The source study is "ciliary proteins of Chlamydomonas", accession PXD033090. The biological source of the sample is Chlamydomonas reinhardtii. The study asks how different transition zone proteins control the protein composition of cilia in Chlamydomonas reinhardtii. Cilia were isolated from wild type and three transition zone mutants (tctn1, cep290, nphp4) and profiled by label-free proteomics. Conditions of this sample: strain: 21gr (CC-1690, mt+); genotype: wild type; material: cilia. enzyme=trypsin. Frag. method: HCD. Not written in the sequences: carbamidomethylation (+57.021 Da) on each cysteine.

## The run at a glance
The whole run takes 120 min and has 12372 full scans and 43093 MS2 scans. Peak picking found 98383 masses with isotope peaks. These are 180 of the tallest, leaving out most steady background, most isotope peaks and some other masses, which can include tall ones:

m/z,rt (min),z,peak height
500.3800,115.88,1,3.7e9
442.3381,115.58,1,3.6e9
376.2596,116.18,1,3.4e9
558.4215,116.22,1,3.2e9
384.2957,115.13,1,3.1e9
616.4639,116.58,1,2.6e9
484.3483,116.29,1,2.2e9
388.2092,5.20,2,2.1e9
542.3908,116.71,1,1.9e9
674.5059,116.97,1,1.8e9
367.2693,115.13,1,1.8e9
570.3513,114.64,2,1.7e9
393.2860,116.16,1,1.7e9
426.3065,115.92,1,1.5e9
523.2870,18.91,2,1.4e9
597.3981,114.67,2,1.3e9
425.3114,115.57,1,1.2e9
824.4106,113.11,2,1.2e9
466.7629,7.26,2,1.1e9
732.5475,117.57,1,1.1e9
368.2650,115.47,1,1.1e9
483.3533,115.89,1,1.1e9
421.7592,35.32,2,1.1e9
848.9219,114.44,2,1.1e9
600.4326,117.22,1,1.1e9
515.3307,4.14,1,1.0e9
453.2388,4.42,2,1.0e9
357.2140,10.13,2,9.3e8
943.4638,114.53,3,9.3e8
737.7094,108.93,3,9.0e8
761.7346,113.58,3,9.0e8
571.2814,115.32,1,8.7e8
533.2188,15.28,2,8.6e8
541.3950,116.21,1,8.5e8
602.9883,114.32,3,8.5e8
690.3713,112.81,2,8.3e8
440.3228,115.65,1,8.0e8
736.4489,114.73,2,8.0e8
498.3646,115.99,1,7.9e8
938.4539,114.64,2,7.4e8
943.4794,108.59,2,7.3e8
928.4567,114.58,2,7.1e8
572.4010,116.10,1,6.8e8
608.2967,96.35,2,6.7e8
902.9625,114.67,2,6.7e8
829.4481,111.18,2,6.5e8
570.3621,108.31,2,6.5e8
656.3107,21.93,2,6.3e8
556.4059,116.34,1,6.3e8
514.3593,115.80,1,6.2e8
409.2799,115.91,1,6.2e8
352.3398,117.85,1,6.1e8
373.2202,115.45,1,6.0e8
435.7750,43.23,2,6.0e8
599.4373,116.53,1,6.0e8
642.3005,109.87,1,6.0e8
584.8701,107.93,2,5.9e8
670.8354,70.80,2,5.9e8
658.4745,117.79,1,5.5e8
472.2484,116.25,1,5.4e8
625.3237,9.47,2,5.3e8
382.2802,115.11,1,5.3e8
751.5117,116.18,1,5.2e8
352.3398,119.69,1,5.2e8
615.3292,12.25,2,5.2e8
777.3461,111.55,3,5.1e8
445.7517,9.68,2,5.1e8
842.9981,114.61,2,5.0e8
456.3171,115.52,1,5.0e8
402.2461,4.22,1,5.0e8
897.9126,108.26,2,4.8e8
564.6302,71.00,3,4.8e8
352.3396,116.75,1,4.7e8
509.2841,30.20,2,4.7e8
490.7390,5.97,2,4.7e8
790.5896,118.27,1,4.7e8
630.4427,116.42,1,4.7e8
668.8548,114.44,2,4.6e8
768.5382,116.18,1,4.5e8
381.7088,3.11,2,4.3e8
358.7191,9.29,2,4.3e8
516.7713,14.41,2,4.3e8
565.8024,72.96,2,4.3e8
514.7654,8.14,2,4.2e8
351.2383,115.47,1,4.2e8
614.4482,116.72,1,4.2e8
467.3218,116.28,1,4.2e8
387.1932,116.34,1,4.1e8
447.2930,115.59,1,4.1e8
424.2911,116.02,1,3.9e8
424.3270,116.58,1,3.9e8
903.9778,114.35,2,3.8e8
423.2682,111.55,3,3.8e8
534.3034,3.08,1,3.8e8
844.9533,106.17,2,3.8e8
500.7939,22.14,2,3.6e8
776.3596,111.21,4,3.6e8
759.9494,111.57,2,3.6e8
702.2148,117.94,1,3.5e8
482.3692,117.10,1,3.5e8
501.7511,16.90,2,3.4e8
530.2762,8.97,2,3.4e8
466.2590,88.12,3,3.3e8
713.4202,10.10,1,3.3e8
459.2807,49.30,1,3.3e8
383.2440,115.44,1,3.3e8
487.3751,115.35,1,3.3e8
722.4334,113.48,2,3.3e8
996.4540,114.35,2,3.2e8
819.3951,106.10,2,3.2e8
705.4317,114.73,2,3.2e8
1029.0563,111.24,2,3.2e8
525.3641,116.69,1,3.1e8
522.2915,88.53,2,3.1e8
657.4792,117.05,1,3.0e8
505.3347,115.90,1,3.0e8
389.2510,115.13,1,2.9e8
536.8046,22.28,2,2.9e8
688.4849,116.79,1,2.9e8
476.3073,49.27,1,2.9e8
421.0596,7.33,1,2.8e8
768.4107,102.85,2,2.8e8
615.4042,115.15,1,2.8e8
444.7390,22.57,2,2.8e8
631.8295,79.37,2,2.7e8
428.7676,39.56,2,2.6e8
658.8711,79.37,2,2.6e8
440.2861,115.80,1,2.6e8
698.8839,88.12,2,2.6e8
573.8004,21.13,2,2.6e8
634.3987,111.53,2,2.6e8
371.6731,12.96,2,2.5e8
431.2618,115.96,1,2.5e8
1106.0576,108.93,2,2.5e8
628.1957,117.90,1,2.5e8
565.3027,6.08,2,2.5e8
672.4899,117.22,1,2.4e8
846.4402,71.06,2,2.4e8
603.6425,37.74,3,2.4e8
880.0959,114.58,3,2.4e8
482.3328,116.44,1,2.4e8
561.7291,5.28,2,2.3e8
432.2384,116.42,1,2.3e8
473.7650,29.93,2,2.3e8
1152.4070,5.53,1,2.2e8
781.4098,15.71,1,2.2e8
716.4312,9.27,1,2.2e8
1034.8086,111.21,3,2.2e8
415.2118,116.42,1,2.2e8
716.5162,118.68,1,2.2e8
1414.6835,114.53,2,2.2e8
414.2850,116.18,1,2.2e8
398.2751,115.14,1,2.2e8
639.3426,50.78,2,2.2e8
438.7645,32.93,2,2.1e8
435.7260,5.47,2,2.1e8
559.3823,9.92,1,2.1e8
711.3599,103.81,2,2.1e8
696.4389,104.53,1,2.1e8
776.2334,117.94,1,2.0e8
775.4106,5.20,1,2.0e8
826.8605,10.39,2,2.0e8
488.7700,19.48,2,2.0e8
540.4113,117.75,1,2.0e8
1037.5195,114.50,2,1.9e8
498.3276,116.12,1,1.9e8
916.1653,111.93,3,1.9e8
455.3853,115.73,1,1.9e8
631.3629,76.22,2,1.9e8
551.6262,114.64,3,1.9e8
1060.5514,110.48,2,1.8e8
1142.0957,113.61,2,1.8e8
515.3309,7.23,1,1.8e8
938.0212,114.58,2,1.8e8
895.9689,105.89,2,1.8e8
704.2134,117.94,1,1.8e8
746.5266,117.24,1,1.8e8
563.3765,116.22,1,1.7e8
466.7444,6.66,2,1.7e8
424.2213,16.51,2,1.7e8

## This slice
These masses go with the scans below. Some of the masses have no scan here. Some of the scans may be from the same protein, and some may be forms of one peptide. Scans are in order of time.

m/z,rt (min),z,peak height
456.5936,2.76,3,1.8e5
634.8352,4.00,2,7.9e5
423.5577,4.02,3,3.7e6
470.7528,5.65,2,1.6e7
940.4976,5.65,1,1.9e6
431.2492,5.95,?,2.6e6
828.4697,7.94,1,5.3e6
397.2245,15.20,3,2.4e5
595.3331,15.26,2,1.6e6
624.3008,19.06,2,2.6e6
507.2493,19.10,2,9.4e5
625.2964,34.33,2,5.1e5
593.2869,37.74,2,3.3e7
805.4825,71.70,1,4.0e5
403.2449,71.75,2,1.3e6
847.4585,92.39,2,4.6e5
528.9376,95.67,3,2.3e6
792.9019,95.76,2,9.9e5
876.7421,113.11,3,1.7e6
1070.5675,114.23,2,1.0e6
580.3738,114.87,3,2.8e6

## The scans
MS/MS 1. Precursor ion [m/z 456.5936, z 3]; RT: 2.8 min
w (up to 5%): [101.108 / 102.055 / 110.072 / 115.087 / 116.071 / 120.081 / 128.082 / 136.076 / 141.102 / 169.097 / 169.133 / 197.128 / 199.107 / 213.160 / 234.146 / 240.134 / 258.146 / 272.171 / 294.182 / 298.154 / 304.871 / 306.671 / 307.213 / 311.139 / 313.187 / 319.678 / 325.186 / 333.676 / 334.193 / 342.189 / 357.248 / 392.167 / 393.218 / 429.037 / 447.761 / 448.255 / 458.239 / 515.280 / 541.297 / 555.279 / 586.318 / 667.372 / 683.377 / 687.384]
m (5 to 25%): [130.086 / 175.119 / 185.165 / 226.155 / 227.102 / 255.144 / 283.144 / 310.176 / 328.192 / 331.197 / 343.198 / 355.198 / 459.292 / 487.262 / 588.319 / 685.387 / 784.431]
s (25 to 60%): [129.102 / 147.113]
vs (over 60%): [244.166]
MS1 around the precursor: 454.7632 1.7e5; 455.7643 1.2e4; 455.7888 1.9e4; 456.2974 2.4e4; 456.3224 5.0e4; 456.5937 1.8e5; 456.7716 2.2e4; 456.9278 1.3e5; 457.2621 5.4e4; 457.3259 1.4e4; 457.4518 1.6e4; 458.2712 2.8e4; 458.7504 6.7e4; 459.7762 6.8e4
Proposed peptides:
- KKEEPAPEKPSK | 0.90
Fragment assignments: 101.108 -> a1, 102.055 -> imm. E, 129.102 -> b2 2+, 130.086 -> y1-NH3, 147.113 -> y1, 234.146 -> y2, 258.146 -> b4 2+, 298.154 -> b5-NH3 2+, 306.671 -> b5 2+, 313.187 -> y3-H2O, 331.197 -> y3, 333.676 -> b6-NH3 2+, 334.193 -> y6-H2O 2+, 342.189 -> b6 2+, 343.198 -> y6 2+, 355.198 -> internal PEK, 459.292 -> y4, 515.280 -> b4, 667.372 -> y6-H2O, 683.377 -> b6, 685.387 -> y6

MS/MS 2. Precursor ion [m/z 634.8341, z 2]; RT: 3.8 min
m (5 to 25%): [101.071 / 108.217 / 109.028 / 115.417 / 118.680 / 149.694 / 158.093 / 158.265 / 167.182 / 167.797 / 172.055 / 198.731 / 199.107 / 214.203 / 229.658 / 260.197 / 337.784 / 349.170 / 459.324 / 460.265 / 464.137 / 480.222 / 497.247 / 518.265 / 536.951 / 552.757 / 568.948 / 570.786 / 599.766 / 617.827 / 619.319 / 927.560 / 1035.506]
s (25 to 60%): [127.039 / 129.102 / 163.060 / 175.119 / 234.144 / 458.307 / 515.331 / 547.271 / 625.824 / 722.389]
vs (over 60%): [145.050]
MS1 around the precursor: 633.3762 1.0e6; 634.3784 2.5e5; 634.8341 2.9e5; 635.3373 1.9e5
Proposed peptides:
- RPNEPKPTDSK | 0.90
Fragment assignments: 129.102 -> y1-H2O, 234.144 -> y2, 349.170 -> y3, 480.222 -> b4-NH3, 497.247 -> b4, 518.265 -> b9 2+, 547.271 -> y5, 625.824 -> precursor-H2O 2+, 722.389 -> b6, 1035.506 -> b9

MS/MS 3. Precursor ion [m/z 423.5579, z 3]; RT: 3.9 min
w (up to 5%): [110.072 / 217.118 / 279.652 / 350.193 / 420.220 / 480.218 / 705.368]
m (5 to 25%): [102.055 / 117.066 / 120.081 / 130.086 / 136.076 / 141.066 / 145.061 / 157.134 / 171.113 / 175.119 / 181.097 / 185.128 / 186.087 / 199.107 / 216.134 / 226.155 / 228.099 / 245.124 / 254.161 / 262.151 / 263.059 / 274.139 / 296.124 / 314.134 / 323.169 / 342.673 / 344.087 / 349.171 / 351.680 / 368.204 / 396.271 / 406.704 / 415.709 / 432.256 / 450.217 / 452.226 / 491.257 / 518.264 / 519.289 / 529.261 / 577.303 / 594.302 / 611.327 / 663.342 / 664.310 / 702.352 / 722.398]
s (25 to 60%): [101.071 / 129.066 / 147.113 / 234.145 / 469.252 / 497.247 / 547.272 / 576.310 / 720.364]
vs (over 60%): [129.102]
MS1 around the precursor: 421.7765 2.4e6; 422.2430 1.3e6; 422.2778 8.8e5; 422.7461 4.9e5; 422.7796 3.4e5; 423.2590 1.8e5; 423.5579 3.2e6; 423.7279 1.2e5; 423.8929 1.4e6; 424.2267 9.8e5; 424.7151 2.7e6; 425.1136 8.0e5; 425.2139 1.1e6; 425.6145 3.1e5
Same neutral mass as scan 2, in a different charge state and at about the same time. Shared peaks include scan 2's b4, b6, b9 2+, y2, y3 and y5.
Proposed peptides:
- RPNEPKPTDSK | 0.99
Fragment assignments: 102.055 -> imm. E, 129.102 -> y1-H2O, 130.086 -> y1-NH3, 147.113 -> y1, 216.134 -> y2-H2O, 217.118 -> y2-NH3, 234.145 -> y2, 254.161 -> b2, 274.139 -> y5 2+, 296.124 -> internal PTD-H2O, 314.134 -> internal PTD, 349.171 -> y3, 350.193 -> b3-H2O, 368.204 -> b3, 450.217 -> y4, 469.252 -> a4, 480.218 -> b4-NH3, 497.247 -> b4, 518.264 -> b9 2+, 529.261 -> y5-H2O, 547.272 -> y5, 594.302 -> b5, 663.342 -> internal PNEPKP, 705.368 -> b6-NH3, 722.398 -> b6

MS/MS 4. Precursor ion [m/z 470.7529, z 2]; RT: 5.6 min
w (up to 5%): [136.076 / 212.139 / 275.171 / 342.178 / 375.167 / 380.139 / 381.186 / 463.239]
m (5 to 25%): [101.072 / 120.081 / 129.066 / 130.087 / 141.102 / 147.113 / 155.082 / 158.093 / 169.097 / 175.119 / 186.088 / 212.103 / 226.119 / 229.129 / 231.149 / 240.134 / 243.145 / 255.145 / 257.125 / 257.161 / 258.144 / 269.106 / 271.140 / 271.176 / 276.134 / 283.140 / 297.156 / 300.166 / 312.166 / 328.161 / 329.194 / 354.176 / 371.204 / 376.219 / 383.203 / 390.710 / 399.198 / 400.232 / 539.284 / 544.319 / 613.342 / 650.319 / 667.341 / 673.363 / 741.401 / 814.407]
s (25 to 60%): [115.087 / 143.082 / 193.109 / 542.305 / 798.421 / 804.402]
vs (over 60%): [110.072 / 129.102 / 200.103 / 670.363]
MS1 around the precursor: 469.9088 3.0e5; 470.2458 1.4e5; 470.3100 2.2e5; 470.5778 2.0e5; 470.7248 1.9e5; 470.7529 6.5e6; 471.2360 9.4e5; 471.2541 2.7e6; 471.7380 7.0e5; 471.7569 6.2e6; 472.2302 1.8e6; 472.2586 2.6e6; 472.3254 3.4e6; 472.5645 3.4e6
Proposed peptides:
- AAGAGAAAAGPR | 0.99
Fragment assignments: 101.072 -> internal AG-CO, 115.087 -> a2, 129.066 -> internal AG, 143.082 -> b2, 155.082 -> internal GP, 158.093 -> y1-NH3, 175.119 -> y1, 186.088 -> internal GAG, 200.103 -> b3, 226.119 -> internal AGP, 243.145 -> a4, 255.145 -> y2-NH3, 257.125 -> internal AGAG, 271.140 -> b4, 297.156 -> internal AAGP, 300.166 -> a5, 312.166 -> y3-NH3, 328.161 -> b5, 329.194 -> y3, 371.204 -> y9 2+, 381.186 -> b6-H2O, 383.203 -> y4-NH3, 399.198 -> b6, 400.232 -> y4, 542.305 -> y6, 613.342 -> y7, 670.363 -> y8, 741.401 -> y9, 798.421 -> y10

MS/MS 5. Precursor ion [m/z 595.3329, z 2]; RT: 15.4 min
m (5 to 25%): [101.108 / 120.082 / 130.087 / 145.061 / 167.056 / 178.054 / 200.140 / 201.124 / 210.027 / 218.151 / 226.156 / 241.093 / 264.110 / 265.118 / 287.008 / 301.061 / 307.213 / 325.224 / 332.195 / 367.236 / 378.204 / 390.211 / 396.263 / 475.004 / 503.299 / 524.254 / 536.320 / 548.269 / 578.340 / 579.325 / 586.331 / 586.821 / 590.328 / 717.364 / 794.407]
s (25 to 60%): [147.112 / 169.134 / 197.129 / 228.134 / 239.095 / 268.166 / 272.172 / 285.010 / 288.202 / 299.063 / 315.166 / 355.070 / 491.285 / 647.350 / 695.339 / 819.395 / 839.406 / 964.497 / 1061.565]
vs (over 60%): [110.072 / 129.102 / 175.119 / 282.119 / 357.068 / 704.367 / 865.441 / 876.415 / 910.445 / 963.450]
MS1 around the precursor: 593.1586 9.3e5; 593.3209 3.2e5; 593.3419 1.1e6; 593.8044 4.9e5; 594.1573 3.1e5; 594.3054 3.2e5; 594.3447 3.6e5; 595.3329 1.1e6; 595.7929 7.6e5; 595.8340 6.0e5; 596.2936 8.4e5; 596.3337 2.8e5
Proposed peptides:
- KPVAVFTDNAK | 0.99
Fragment assignments: 101.108 -> a1, 120.082 -> imm. F, 129.102 -> y1-H2O, 130.087 -> y1-NH3, 147.112 -> y1, 200.140 -> y2-H2O, 201.124 -> y2-NH3, 218.151 -> y2, 226.156 -> b2, 268.166 -> internal PVA, 307.213 -> b3-H2O, 315.166 -> y3-NH3, 325.224 -> b3, 332.195 -> y3, 367.236 -> internal PVAV, 396.263 -> b4, 548.269 -> y5, 586.331 -> precursor-H2O 2+, 586.821 -> precursor-NH3 2+, 695.339 -> y6, 794.407 -> y7, 865.441 -> y8, 1061.565 -> y10

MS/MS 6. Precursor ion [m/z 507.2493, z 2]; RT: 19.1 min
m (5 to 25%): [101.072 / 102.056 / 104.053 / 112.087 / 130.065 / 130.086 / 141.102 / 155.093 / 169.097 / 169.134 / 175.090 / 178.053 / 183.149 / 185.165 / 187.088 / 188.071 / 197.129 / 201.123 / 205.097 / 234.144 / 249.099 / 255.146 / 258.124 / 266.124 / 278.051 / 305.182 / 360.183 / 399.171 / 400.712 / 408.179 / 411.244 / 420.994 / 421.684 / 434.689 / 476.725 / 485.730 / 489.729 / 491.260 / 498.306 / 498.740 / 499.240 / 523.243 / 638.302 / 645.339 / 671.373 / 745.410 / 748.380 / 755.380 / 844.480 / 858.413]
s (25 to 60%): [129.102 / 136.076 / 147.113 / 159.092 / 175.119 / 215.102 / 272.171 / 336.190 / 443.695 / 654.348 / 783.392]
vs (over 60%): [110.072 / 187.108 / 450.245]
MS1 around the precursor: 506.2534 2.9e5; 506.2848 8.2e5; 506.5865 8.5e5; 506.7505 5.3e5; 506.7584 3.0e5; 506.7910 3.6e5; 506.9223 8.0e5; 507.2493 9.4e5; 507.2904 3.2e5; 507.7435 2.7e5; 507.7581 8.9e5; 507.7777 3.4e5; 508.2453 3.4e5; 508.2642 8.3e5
Proposed peptides:
- HQWAWASK | 0.90
Fragment assignments: 101.072 -> imm. Q, 110.072 -> imm. H, 129.102 -> y1-H2O, 130.086 -> y1-NH3, 147.113 -> y1, 159.092 -> imm. W, 234.144 -> y2, 249.099 -> b2-NH3, 266.124 -> b2, 305.182 -> y3, 491.260 -> y4, 498.740 -> precursor-NH3 2+, 499.240 -> precursor-NH3 2+ isotope, 523.243 -> b4, 748.380 -> y6

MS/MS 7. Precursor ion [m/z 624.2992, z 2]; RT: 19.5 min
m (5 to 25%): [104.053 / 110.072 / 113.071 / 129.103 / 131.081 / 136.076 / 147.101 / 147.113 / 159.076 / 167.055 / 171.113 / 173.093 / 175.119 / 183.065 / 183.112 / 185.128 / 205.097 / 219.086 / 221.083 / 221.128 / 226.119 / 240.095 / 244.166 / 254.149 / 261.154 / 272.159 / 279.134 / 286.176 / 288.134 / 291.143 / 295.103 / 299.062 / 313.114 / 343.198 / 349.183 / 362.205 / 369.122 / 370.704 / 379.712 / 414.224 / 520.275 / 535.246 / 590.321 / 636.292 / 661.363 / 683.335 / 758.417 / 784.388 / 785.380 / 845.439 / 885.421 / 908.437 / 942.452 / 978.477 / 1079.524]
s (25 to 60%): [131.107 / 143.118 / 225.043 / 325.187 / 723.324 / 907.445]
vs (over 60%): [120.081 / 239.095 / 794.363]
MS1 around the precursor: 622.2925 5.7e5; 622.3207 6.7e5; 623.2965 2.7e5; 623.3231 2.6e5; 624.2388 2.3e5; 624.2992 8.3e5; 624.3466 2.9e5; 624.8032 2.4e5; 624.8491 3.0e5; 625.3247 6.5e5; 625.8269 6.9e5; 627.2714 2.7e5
Proposed peptides:
- GTFGTTYSATNK | 0.99
Fragment assignments: 120.081 -> imm. F, 129.103 -> y1-H2O, 131.081 -> a2, 136.076 -> imm. Y, 147.113 -> y1, 159.076 -> b2, 261.154 -> y2, 288.134 -> b3-H2O, 362.205 -> y3, 520.275 -> y5, 683.335 -> y6, 784.388 -> y7, 885.421 -> y8, 942.452 -> y9

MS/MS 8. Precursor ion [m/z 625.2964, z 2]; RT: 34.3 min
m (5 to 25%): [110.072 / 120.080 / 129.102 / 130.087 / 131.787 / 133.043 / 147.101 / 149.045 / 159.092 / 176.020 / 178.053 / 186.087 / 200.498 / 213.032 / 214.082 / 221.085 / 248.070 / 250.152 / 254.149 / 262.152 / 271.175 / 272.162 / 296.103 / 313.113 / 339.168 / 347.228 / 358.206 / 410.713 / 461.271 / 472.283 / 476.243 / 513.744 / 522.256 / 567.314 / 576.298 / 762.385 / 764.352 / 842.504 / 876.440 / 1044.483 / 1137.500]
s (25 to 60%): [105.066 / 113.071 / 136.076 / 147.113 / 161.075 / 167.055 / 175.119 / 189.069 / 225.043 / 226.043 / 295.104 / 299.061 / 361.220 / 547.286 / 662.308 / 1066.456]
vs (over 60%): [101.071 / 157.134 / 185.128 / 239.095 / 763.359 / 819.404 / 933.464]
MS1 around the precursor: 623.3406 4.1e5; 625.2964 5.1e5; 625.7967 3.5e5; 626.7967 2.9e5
Proposed peptides:
- GMQGLTDADVSR | 0.99
Fragment assignments: 101.071 -> imm. Q, 161.075 -> a2, 175.119 -> y1, 189.069 -> b2, 262.152 -> y2, 361.220 -> y3, 476.243 -> y4, 522.256 -> y10-H2O 2+, 547.286 -> y5, 662.308 -> y6, 763.359 -> y7, 876.440 -> y8, 933.464 -> y9, 1044.483 -> y10-NH3
Likely interfering peptide: LASCGWDNTVK (2+), giving 147.113 -> y1, 185.128 -> b2, 272.162 -> b3, 347.228 -> y3, 461.271 -> y4, 576.298 -> y5, 819.404 -> y7, 1066.456 -> y9, 1137.500 -> y10

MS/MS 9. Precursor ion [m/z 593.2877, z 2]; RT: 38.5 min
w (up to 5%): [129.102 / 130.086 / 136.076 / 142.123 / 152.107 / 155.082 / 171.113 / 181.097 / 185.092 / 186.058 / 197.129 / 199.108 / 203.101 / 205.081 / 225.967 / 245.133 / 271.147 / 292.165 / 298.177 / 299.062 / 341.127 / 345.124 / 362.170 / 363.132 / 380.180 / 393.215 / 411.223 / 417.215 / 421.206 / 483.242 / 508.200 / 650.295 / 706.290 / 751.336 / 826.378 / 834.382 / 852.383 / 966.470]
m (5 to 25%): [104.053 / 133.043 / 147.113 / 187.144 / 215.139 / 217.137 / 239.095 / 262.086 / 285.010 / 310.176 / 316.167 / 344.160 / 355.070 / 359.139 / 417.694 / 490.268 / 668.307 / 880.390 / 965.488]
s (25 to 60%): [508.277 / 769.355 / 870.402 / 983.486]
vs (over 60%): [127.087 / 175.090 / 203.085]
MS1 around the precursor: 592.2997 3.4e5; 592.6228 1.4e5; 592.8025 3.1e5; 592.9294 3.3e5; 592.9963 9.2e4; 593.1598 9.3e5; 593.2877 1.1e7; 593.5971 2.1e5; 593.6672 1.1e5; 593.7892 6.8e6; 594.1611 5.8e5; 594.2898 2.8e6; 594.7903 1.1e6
Proposed peptides:
- AMLTTCPTYK | 0.99
Fragment assignments: 104.053 -> imm. M, 129.102 -> y1-H2O, 130.086 -> y1-NH3, 133.043 -> imm. C(cam), 136.076 -> imm. Y, 147.113 -> y1, 171.113 -> internal PT-CO, 175.090 -> a2, 181.097 -> internal PT-H2O, 185.092 -> internal TT-H2O, 187.144 -> internal LT-CO, 197.129 -> internal LT-H2O, 199.108 -> internal PT, 203.085 -> b2, 203.101 -> internal TT, 215.139 -> internal LT, 217.137 -> internal ML-CO, 245.133 -> internal ML, 262.086 -> internal TC, 292.165 -> y2-H2O, 310.176 -> y2, 316.167 -> b3, 341.127 -> internal TCP-H2O, 344.160 -> internal PTY-H2O, 345.124 -> internal TTC-H2O, 359.139 -> internal TCP, 362.170 -> internal PTY, 363.132 -> internal TTC, 393.215 -> y3-H2O, 411.223 -> y3, 417.215 -> b4, 483.242 -> y8-H2O 2+, 490.268 -> y4-H2O, 508.277 -> y4, 650.295 -> y5-H2O, 668.307 -> y5, 769.355 -> y6, 870.402 -> y7, 983.486 -> y8

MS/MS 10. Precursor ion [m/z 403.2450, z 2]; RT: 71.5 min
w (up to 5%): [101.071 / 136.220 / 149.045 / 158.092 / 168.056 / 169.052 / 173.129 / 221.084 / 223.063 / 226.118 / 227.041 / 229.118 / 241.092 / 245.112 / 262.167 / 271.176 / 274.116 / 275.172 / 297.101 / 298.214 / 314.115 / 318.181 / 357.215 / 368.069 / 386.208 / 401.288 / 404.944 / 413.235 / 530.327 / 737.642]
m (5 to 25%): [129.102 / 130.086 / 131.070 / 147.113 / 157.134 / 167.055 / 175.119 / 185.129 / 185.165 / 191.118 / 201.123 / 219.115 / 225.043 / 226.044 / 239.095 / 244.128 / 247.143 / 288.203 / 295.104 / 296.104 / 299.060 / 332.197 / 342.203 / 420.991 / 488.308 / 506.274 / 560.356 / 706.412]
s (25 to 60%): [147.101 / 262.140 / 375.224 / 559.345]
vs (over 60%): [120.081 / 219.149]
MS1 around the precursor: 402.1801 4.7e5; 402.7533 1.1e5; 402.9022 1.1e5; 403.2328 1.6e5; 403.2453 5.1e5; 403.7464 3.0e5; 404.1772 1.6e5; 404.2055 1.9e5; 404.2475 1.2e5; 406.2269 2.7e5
Proposed peptides:
- VFALLDK | 0.99
Fragment assignments: 120.081 -> imm. F, 129.102 -> y1-H2O, 130.086 -> y1-NH3, 147.113 -> y1, 157.134 -> internal AL-CO, 185.129 -> internal AL, 191.118 -> internal FA-CO, 201.123 -> internal LD-CO, 219.115 -> internal FA, 219.149 -> a2, 229.118 -> internal LD, 244.128 -> y2-H2O, 245.112 -> y2-NH3, 247.143 -> b2, 262.140 -> y2, 298.214 -> internal ALL, 318.181 -> b3, 332.197 -> internal FAL, 342.203 -> internal LLD, 357.215 -> y3-H2O, 375.224 -> y3, 488.308 -> y4, 559.345 -> y5, 706.412 -> y6

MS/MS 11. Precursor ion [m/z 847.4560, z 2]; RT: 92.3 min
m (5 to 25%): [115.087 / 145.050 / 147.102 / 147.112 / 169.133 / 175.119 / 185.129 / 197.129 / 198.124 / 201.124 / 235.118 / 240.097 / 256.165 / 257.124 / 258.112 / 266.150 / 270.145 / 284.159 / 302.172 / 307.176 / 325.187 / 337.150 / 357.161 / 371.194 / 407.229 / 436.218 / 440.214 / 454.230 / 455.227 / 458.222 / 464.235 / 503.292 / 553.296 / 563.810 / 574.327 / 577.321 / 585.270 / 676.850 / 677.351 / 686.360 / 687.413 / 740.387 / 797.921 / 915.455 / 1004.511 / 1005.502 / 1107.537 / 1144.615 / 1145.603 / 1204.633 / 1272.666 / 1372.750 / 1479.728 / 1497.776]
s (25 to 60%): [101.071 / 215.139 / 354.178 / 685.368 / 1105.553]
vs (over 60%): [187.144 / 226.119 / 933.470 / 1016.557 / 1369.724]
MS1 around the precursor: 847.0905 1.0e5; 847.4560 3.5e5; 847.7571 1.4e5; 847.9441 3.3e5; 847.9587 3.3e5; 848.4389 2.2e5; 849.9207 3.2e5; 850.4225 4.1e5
Proposed peptides:
- VPQPQQPTMLAGTGIR | 0.99
Fragment assignments: 101.071 -> imm. Q, 169.133 -> a2, 175.119 -> y1, 197.129 -> b2, 307.176 -> b3-H2O, 325.187 -> b3, 354.178 -> internal QPQ, 455.227 -> internal QQPT, 503.292 -> y5, 563.810 -> y11-H2O 2+, 574.327 -> y6, 676.850 -> y13-NH3 2+, 677.351 -> y13-NH3 2+ isotope, 685.368 -> y13 2+, 687.413 -> y7, 740.387 -> y14-H2O 2+, 797.921 -> y15 2+, 1016.557 -> y10, 1144.615 -> y11, 1272.666 -> y12, 1369.724 -> y13, 1497.776 -> y14

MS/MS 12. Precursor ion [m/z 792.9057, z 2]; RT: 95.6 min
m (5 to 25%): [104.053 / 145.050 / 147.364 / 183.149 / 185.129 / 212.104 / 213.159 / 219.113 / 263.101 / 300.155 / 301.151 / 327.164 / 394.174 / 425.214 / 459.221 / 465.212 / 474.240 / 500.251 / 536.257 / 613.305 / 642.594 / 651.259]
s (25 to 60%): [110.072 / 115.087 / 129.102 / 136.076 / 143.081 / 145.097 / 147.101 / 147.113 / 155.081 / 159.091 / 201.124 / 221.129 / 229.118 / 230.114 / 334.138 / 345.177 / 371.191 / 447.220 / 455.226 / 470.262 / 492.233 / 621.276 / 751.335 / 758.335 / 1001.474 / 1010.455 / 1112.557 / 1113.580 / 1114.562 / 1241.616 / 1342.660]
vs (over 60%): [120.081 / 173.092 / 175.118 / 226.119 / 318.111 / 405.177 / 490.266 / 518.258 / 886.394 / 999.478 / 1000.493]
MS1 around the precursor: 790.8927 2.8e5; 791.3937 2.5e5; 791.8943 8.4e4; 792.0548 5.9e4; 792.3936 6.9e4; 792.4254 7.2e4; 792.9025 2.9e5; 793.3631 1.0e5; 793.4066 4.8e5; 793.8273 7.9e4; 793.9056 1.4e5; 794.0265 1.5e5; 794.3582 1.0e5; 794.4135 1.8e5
Proposed peptides:
- ATATQILQHEWMR | 0.99
Fragment assignments: 104.053 -> imm. M, 110.072 -> imm. H, 145.097 -> a2, 155.081 -> b2-H2O, 159.091 -> imm. W, 173.092 -> b2, 175.118 -> y1, 226.119 -> b3-H2O, 301.151 -> internal ATQ, 327.164 -> b4-H2O, 345.177 -> b4, 455.226 -> b5-H2O, 492.233 -> y3, 500.251 -> y7 2+, 621.276 -> y4, 758.335 -> y5, 886.394 -> y6, 999.478 -> y7, 1112.557 -> y8

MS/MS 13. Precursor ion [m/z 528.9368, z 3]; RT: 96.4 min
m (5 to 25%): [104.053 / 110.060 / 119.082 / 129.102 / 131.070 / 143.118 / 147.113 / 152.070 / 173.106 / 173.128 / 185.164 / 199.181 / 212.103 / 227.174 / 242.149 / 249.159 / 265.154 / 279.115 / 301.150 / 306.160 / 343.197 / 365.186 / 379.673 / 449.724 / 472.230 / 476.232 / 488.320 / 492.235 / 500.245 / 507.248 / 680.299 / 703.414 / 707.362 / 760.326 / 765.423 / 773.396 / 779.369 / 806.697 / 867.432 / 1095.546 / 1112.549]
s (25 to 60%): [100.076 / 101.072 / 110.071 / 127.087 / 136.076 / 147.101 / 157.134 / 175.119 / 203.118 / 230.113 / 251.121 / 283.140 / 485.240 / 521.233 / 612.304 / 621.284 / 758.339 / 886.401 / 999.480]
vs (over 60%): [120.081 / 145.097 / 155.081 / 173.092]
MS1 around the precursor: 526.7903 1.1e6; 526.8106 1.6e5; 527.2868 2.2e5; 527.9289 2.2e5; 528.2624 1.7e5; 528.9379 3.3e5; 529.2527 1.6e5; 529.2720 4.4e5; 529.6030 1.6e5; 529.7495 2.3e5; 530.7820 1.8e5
Same neutral mass as scan 12, at another charge. The peaks in common include that scan's b2, y1, y3, y4, y5, y6, y7 and y7 2+.
Proposed peptides:
- ATATQILQHEWMR | 0.99
Fragment assignments: 101.072 -> imm. Q, 104.053 -> imm. M, 110.071 -> imm. H, 145.097 -> a2, 155.081 -> b2-H2O, 173.092 -> b2, 175.119 -> y1, 283.140 -> internal ATQ-H2O, 301.150 -> internal ATQ, 306.160 -> y2, 343.197 -> internal TQI, 379.673 -> y5 2+, 492.235 -> y3, 500.245 -> y7 2+, 612.304 -> y9-NH3 2+, 621.284 -> y4, 758.339 -> y5, 886.401 -> y6, 999.480 -> y7, 1095.546 -> y8-NH3

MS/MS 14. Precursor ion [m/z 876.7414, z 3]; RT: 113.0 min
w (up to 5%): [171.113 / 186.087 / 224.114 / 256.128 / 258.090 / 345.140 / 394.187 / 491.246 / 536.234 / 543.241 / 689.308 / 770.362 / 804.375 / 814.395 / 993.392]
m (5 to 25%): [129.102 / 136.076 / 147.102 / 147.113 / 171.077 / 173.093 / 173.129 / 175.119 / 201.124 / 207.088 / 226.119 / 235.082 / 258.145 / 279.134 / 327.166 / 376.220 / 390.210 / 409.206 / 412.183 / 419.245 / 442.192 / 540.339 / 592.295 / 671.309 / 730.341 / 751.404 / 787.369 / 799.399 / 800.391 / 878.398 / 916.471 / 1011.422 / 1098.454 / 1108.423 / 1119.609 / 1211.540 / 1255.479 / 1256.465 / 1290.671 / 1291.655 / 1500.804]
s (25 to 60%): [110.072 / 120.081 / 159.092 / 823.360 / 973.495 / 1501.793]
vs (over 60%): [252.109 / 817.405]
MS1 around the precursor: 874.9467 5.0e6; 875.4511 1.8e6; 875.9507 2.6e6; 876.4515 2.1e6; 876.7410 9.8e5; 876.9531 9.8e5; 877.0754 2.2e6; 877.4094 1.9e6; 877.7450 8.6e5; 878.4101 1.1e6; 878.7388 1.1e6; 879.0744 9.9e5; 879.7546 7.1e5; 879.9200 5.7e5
Proposed peptides:
- SSSTGCDLNADFVTSLGVPQTDTQK | 0.90
Fragment assignments: 120.081 -> imm. F, 129.102 -> y1-H2O, 147.113 -> y1, 258.145 -> y2-NH3, 327.166 -> internal PQT, 345.140 -> b4-H2O, 376.220 -> y3, 409.206 -> y7 2+, 442.192 -> internal PQTD, 491.246 -> y4, 543.241 -> internal PQTDT, 592.295 -> y5, 799.399 -> y7-H2O, 817.405 -> y7, 916.471 -> y8, 973.495 -> y9, 993.392 -> b10, 1108.423 -> b11, 1255.479 -> b12

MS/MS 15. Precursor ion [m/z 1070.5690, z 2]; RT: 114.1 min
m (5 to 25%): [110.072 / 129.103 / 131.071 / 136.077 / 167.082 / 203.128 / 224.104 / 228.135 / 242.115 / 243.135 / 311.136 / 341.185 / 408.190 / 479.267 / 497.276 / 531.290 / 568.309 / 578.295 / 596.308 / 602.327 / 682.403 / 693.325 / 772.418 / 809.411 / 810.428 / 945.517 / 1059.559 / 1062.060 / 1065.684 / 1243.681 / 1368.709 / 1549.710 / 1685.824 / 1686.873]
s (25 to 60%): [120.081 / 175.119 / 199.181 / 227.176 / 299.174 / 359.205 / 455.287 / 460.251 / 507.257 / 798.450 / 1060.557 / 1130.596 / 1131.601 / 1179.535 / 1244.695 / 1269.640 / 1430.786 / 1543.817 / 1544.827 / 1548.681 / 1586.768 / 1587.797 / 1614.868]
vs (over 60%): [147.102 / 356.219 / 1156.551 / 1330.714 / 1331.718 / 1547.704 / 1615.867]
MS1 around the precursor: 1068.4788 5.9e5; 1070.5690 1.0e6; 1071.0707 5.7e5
Proposed peptides:
- IIEVVSMVLGEQCPARPNK | 0.90
Fragment assignments: 129.103 -> y1-H2O, 199.181 -> a2, 227.176 -> b2, 341.185 -> y3-NH3, 356.219 -> b3, 455.287 -> b4, 497.276 -> y4-NH3, 682.403 -> y6, 772.418 -> b7, 1062.060 -> precursor-NH3 2+, 1156.551 -> y10, 1269.640 -> y11, 1368.709 -> y12, 1586.768 -> y14, 1685.824 -> y15
Likely interfering peptide: PSGPSVANVSLANFPVAATPSR (2+), giving 175.119 -> y1, 242.115 -> b3, 359.205 -> y3, 460.251 -> y4, 531.290 -> y5, 596.308 -> b7, 602.327 -> y6, 798.450 -> y8, 809.411 -> b9, 945.517 -> y9, 1059.559 -> y10, 1130.596 -> y11, 1243.681 -> y12, 1330.714 -> y13, 1543.817 -> y15, 1614.868 -> y16

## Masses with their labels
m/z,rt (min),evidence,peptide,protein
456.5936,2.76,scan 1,KKEEPAPEKPSK,TRAF3-interacting protein 1 (A8JBY2)
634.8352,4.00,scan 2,RPNEPKPTDSK,TRAF3-interacting protein 1 (A8JBY2)
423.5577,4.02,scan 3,RPNEPKPTDSK,TRAF3-interacting protein 1 (A8JBY2)
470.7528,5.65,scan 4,AAGAGAAAAGPR,TRAF3-interacting protein 1 (A8JBY2)
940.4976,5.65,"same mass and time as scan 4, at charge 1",AAGAGAAAAGPR,TRAF3-interacting protein 1 (A8JBY2)
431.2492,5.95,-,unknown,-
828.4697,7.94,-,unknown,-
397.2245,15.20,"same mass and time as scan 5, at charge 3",KPVAVFTDNAK,TRAF3-interacting protein 1 (A8JBY2)
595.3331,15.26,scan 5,KPVAVFTDNAK,TRAF3-interacting protein 1 (A8JBY2)
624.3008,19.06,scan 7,GTFGTTYSATNK,Uncharacterized protein (A8IPQ9)
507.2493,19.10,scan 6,HQWAWASK,UDP-glucose 4-epimerase (A8J9S9)
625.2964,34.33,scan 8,GMQGLTDADVSR,Uncharacterized protein (A8IPQ9)
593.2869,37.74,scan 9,AMLTTCPTYK,Uncharacterized protein (A0A2K3D7U0)
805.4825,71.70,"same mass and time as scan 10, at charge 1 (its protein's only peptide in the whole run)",VFALLDK,EF-hand domain-containing protein (A8J6L6) (rests on one peptide)
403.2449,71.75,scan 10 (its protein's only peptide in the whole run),VFALLDK,EF-hand domain-containing protein (A8J6L6) (rests on one peptide)
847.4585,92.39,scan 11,VPQPQQPTMLAGTGIR,TRAF3-interacting protein 1 (A8JBY2)
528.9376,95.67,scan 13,ATATQILQHEWMR,Uncharacterized protein (A8IPQ9)
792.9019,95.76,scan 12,ATATQILQHEWMR,Uncharacterized protein (A8IPQ9)
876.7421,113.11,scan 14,SSSTGCDLNADFVTSLGVPQTDTQK,Uncharacterized protein (A0A2K3D7U0)
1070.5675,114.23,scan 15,IIEVVSMVLGEQCPARPNK,TRAF3-interacting protein 1 (A8JBY2)
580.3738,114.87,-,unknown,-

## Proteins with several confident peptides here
- Scans 1, 2, 3, 4, 5, 11 and 15: 6 peptides of TRAF3-interacting protein 1 (CHLRE_11g467739v5, A8JBY2). These scans cover residues 78-96, 205-216, 273-288, 295-305, 308-318 and 390-401 of its 510 residues.
- Scans 7, 8, 12 and 13: 3 peptides of Uncharacterized protein (CHLRE_17g705000v5, A8IPQ9). These scans cover residues 180-191, 418-430 and 505-516 of its 613 residues.
- Scans 9 and 14: 2 peptides of Uncharacterized protein (CHLRE_11g467721v5, A0A2K3D7U0). These scans cover residues 73-97 and 279-288 of its 407 residues.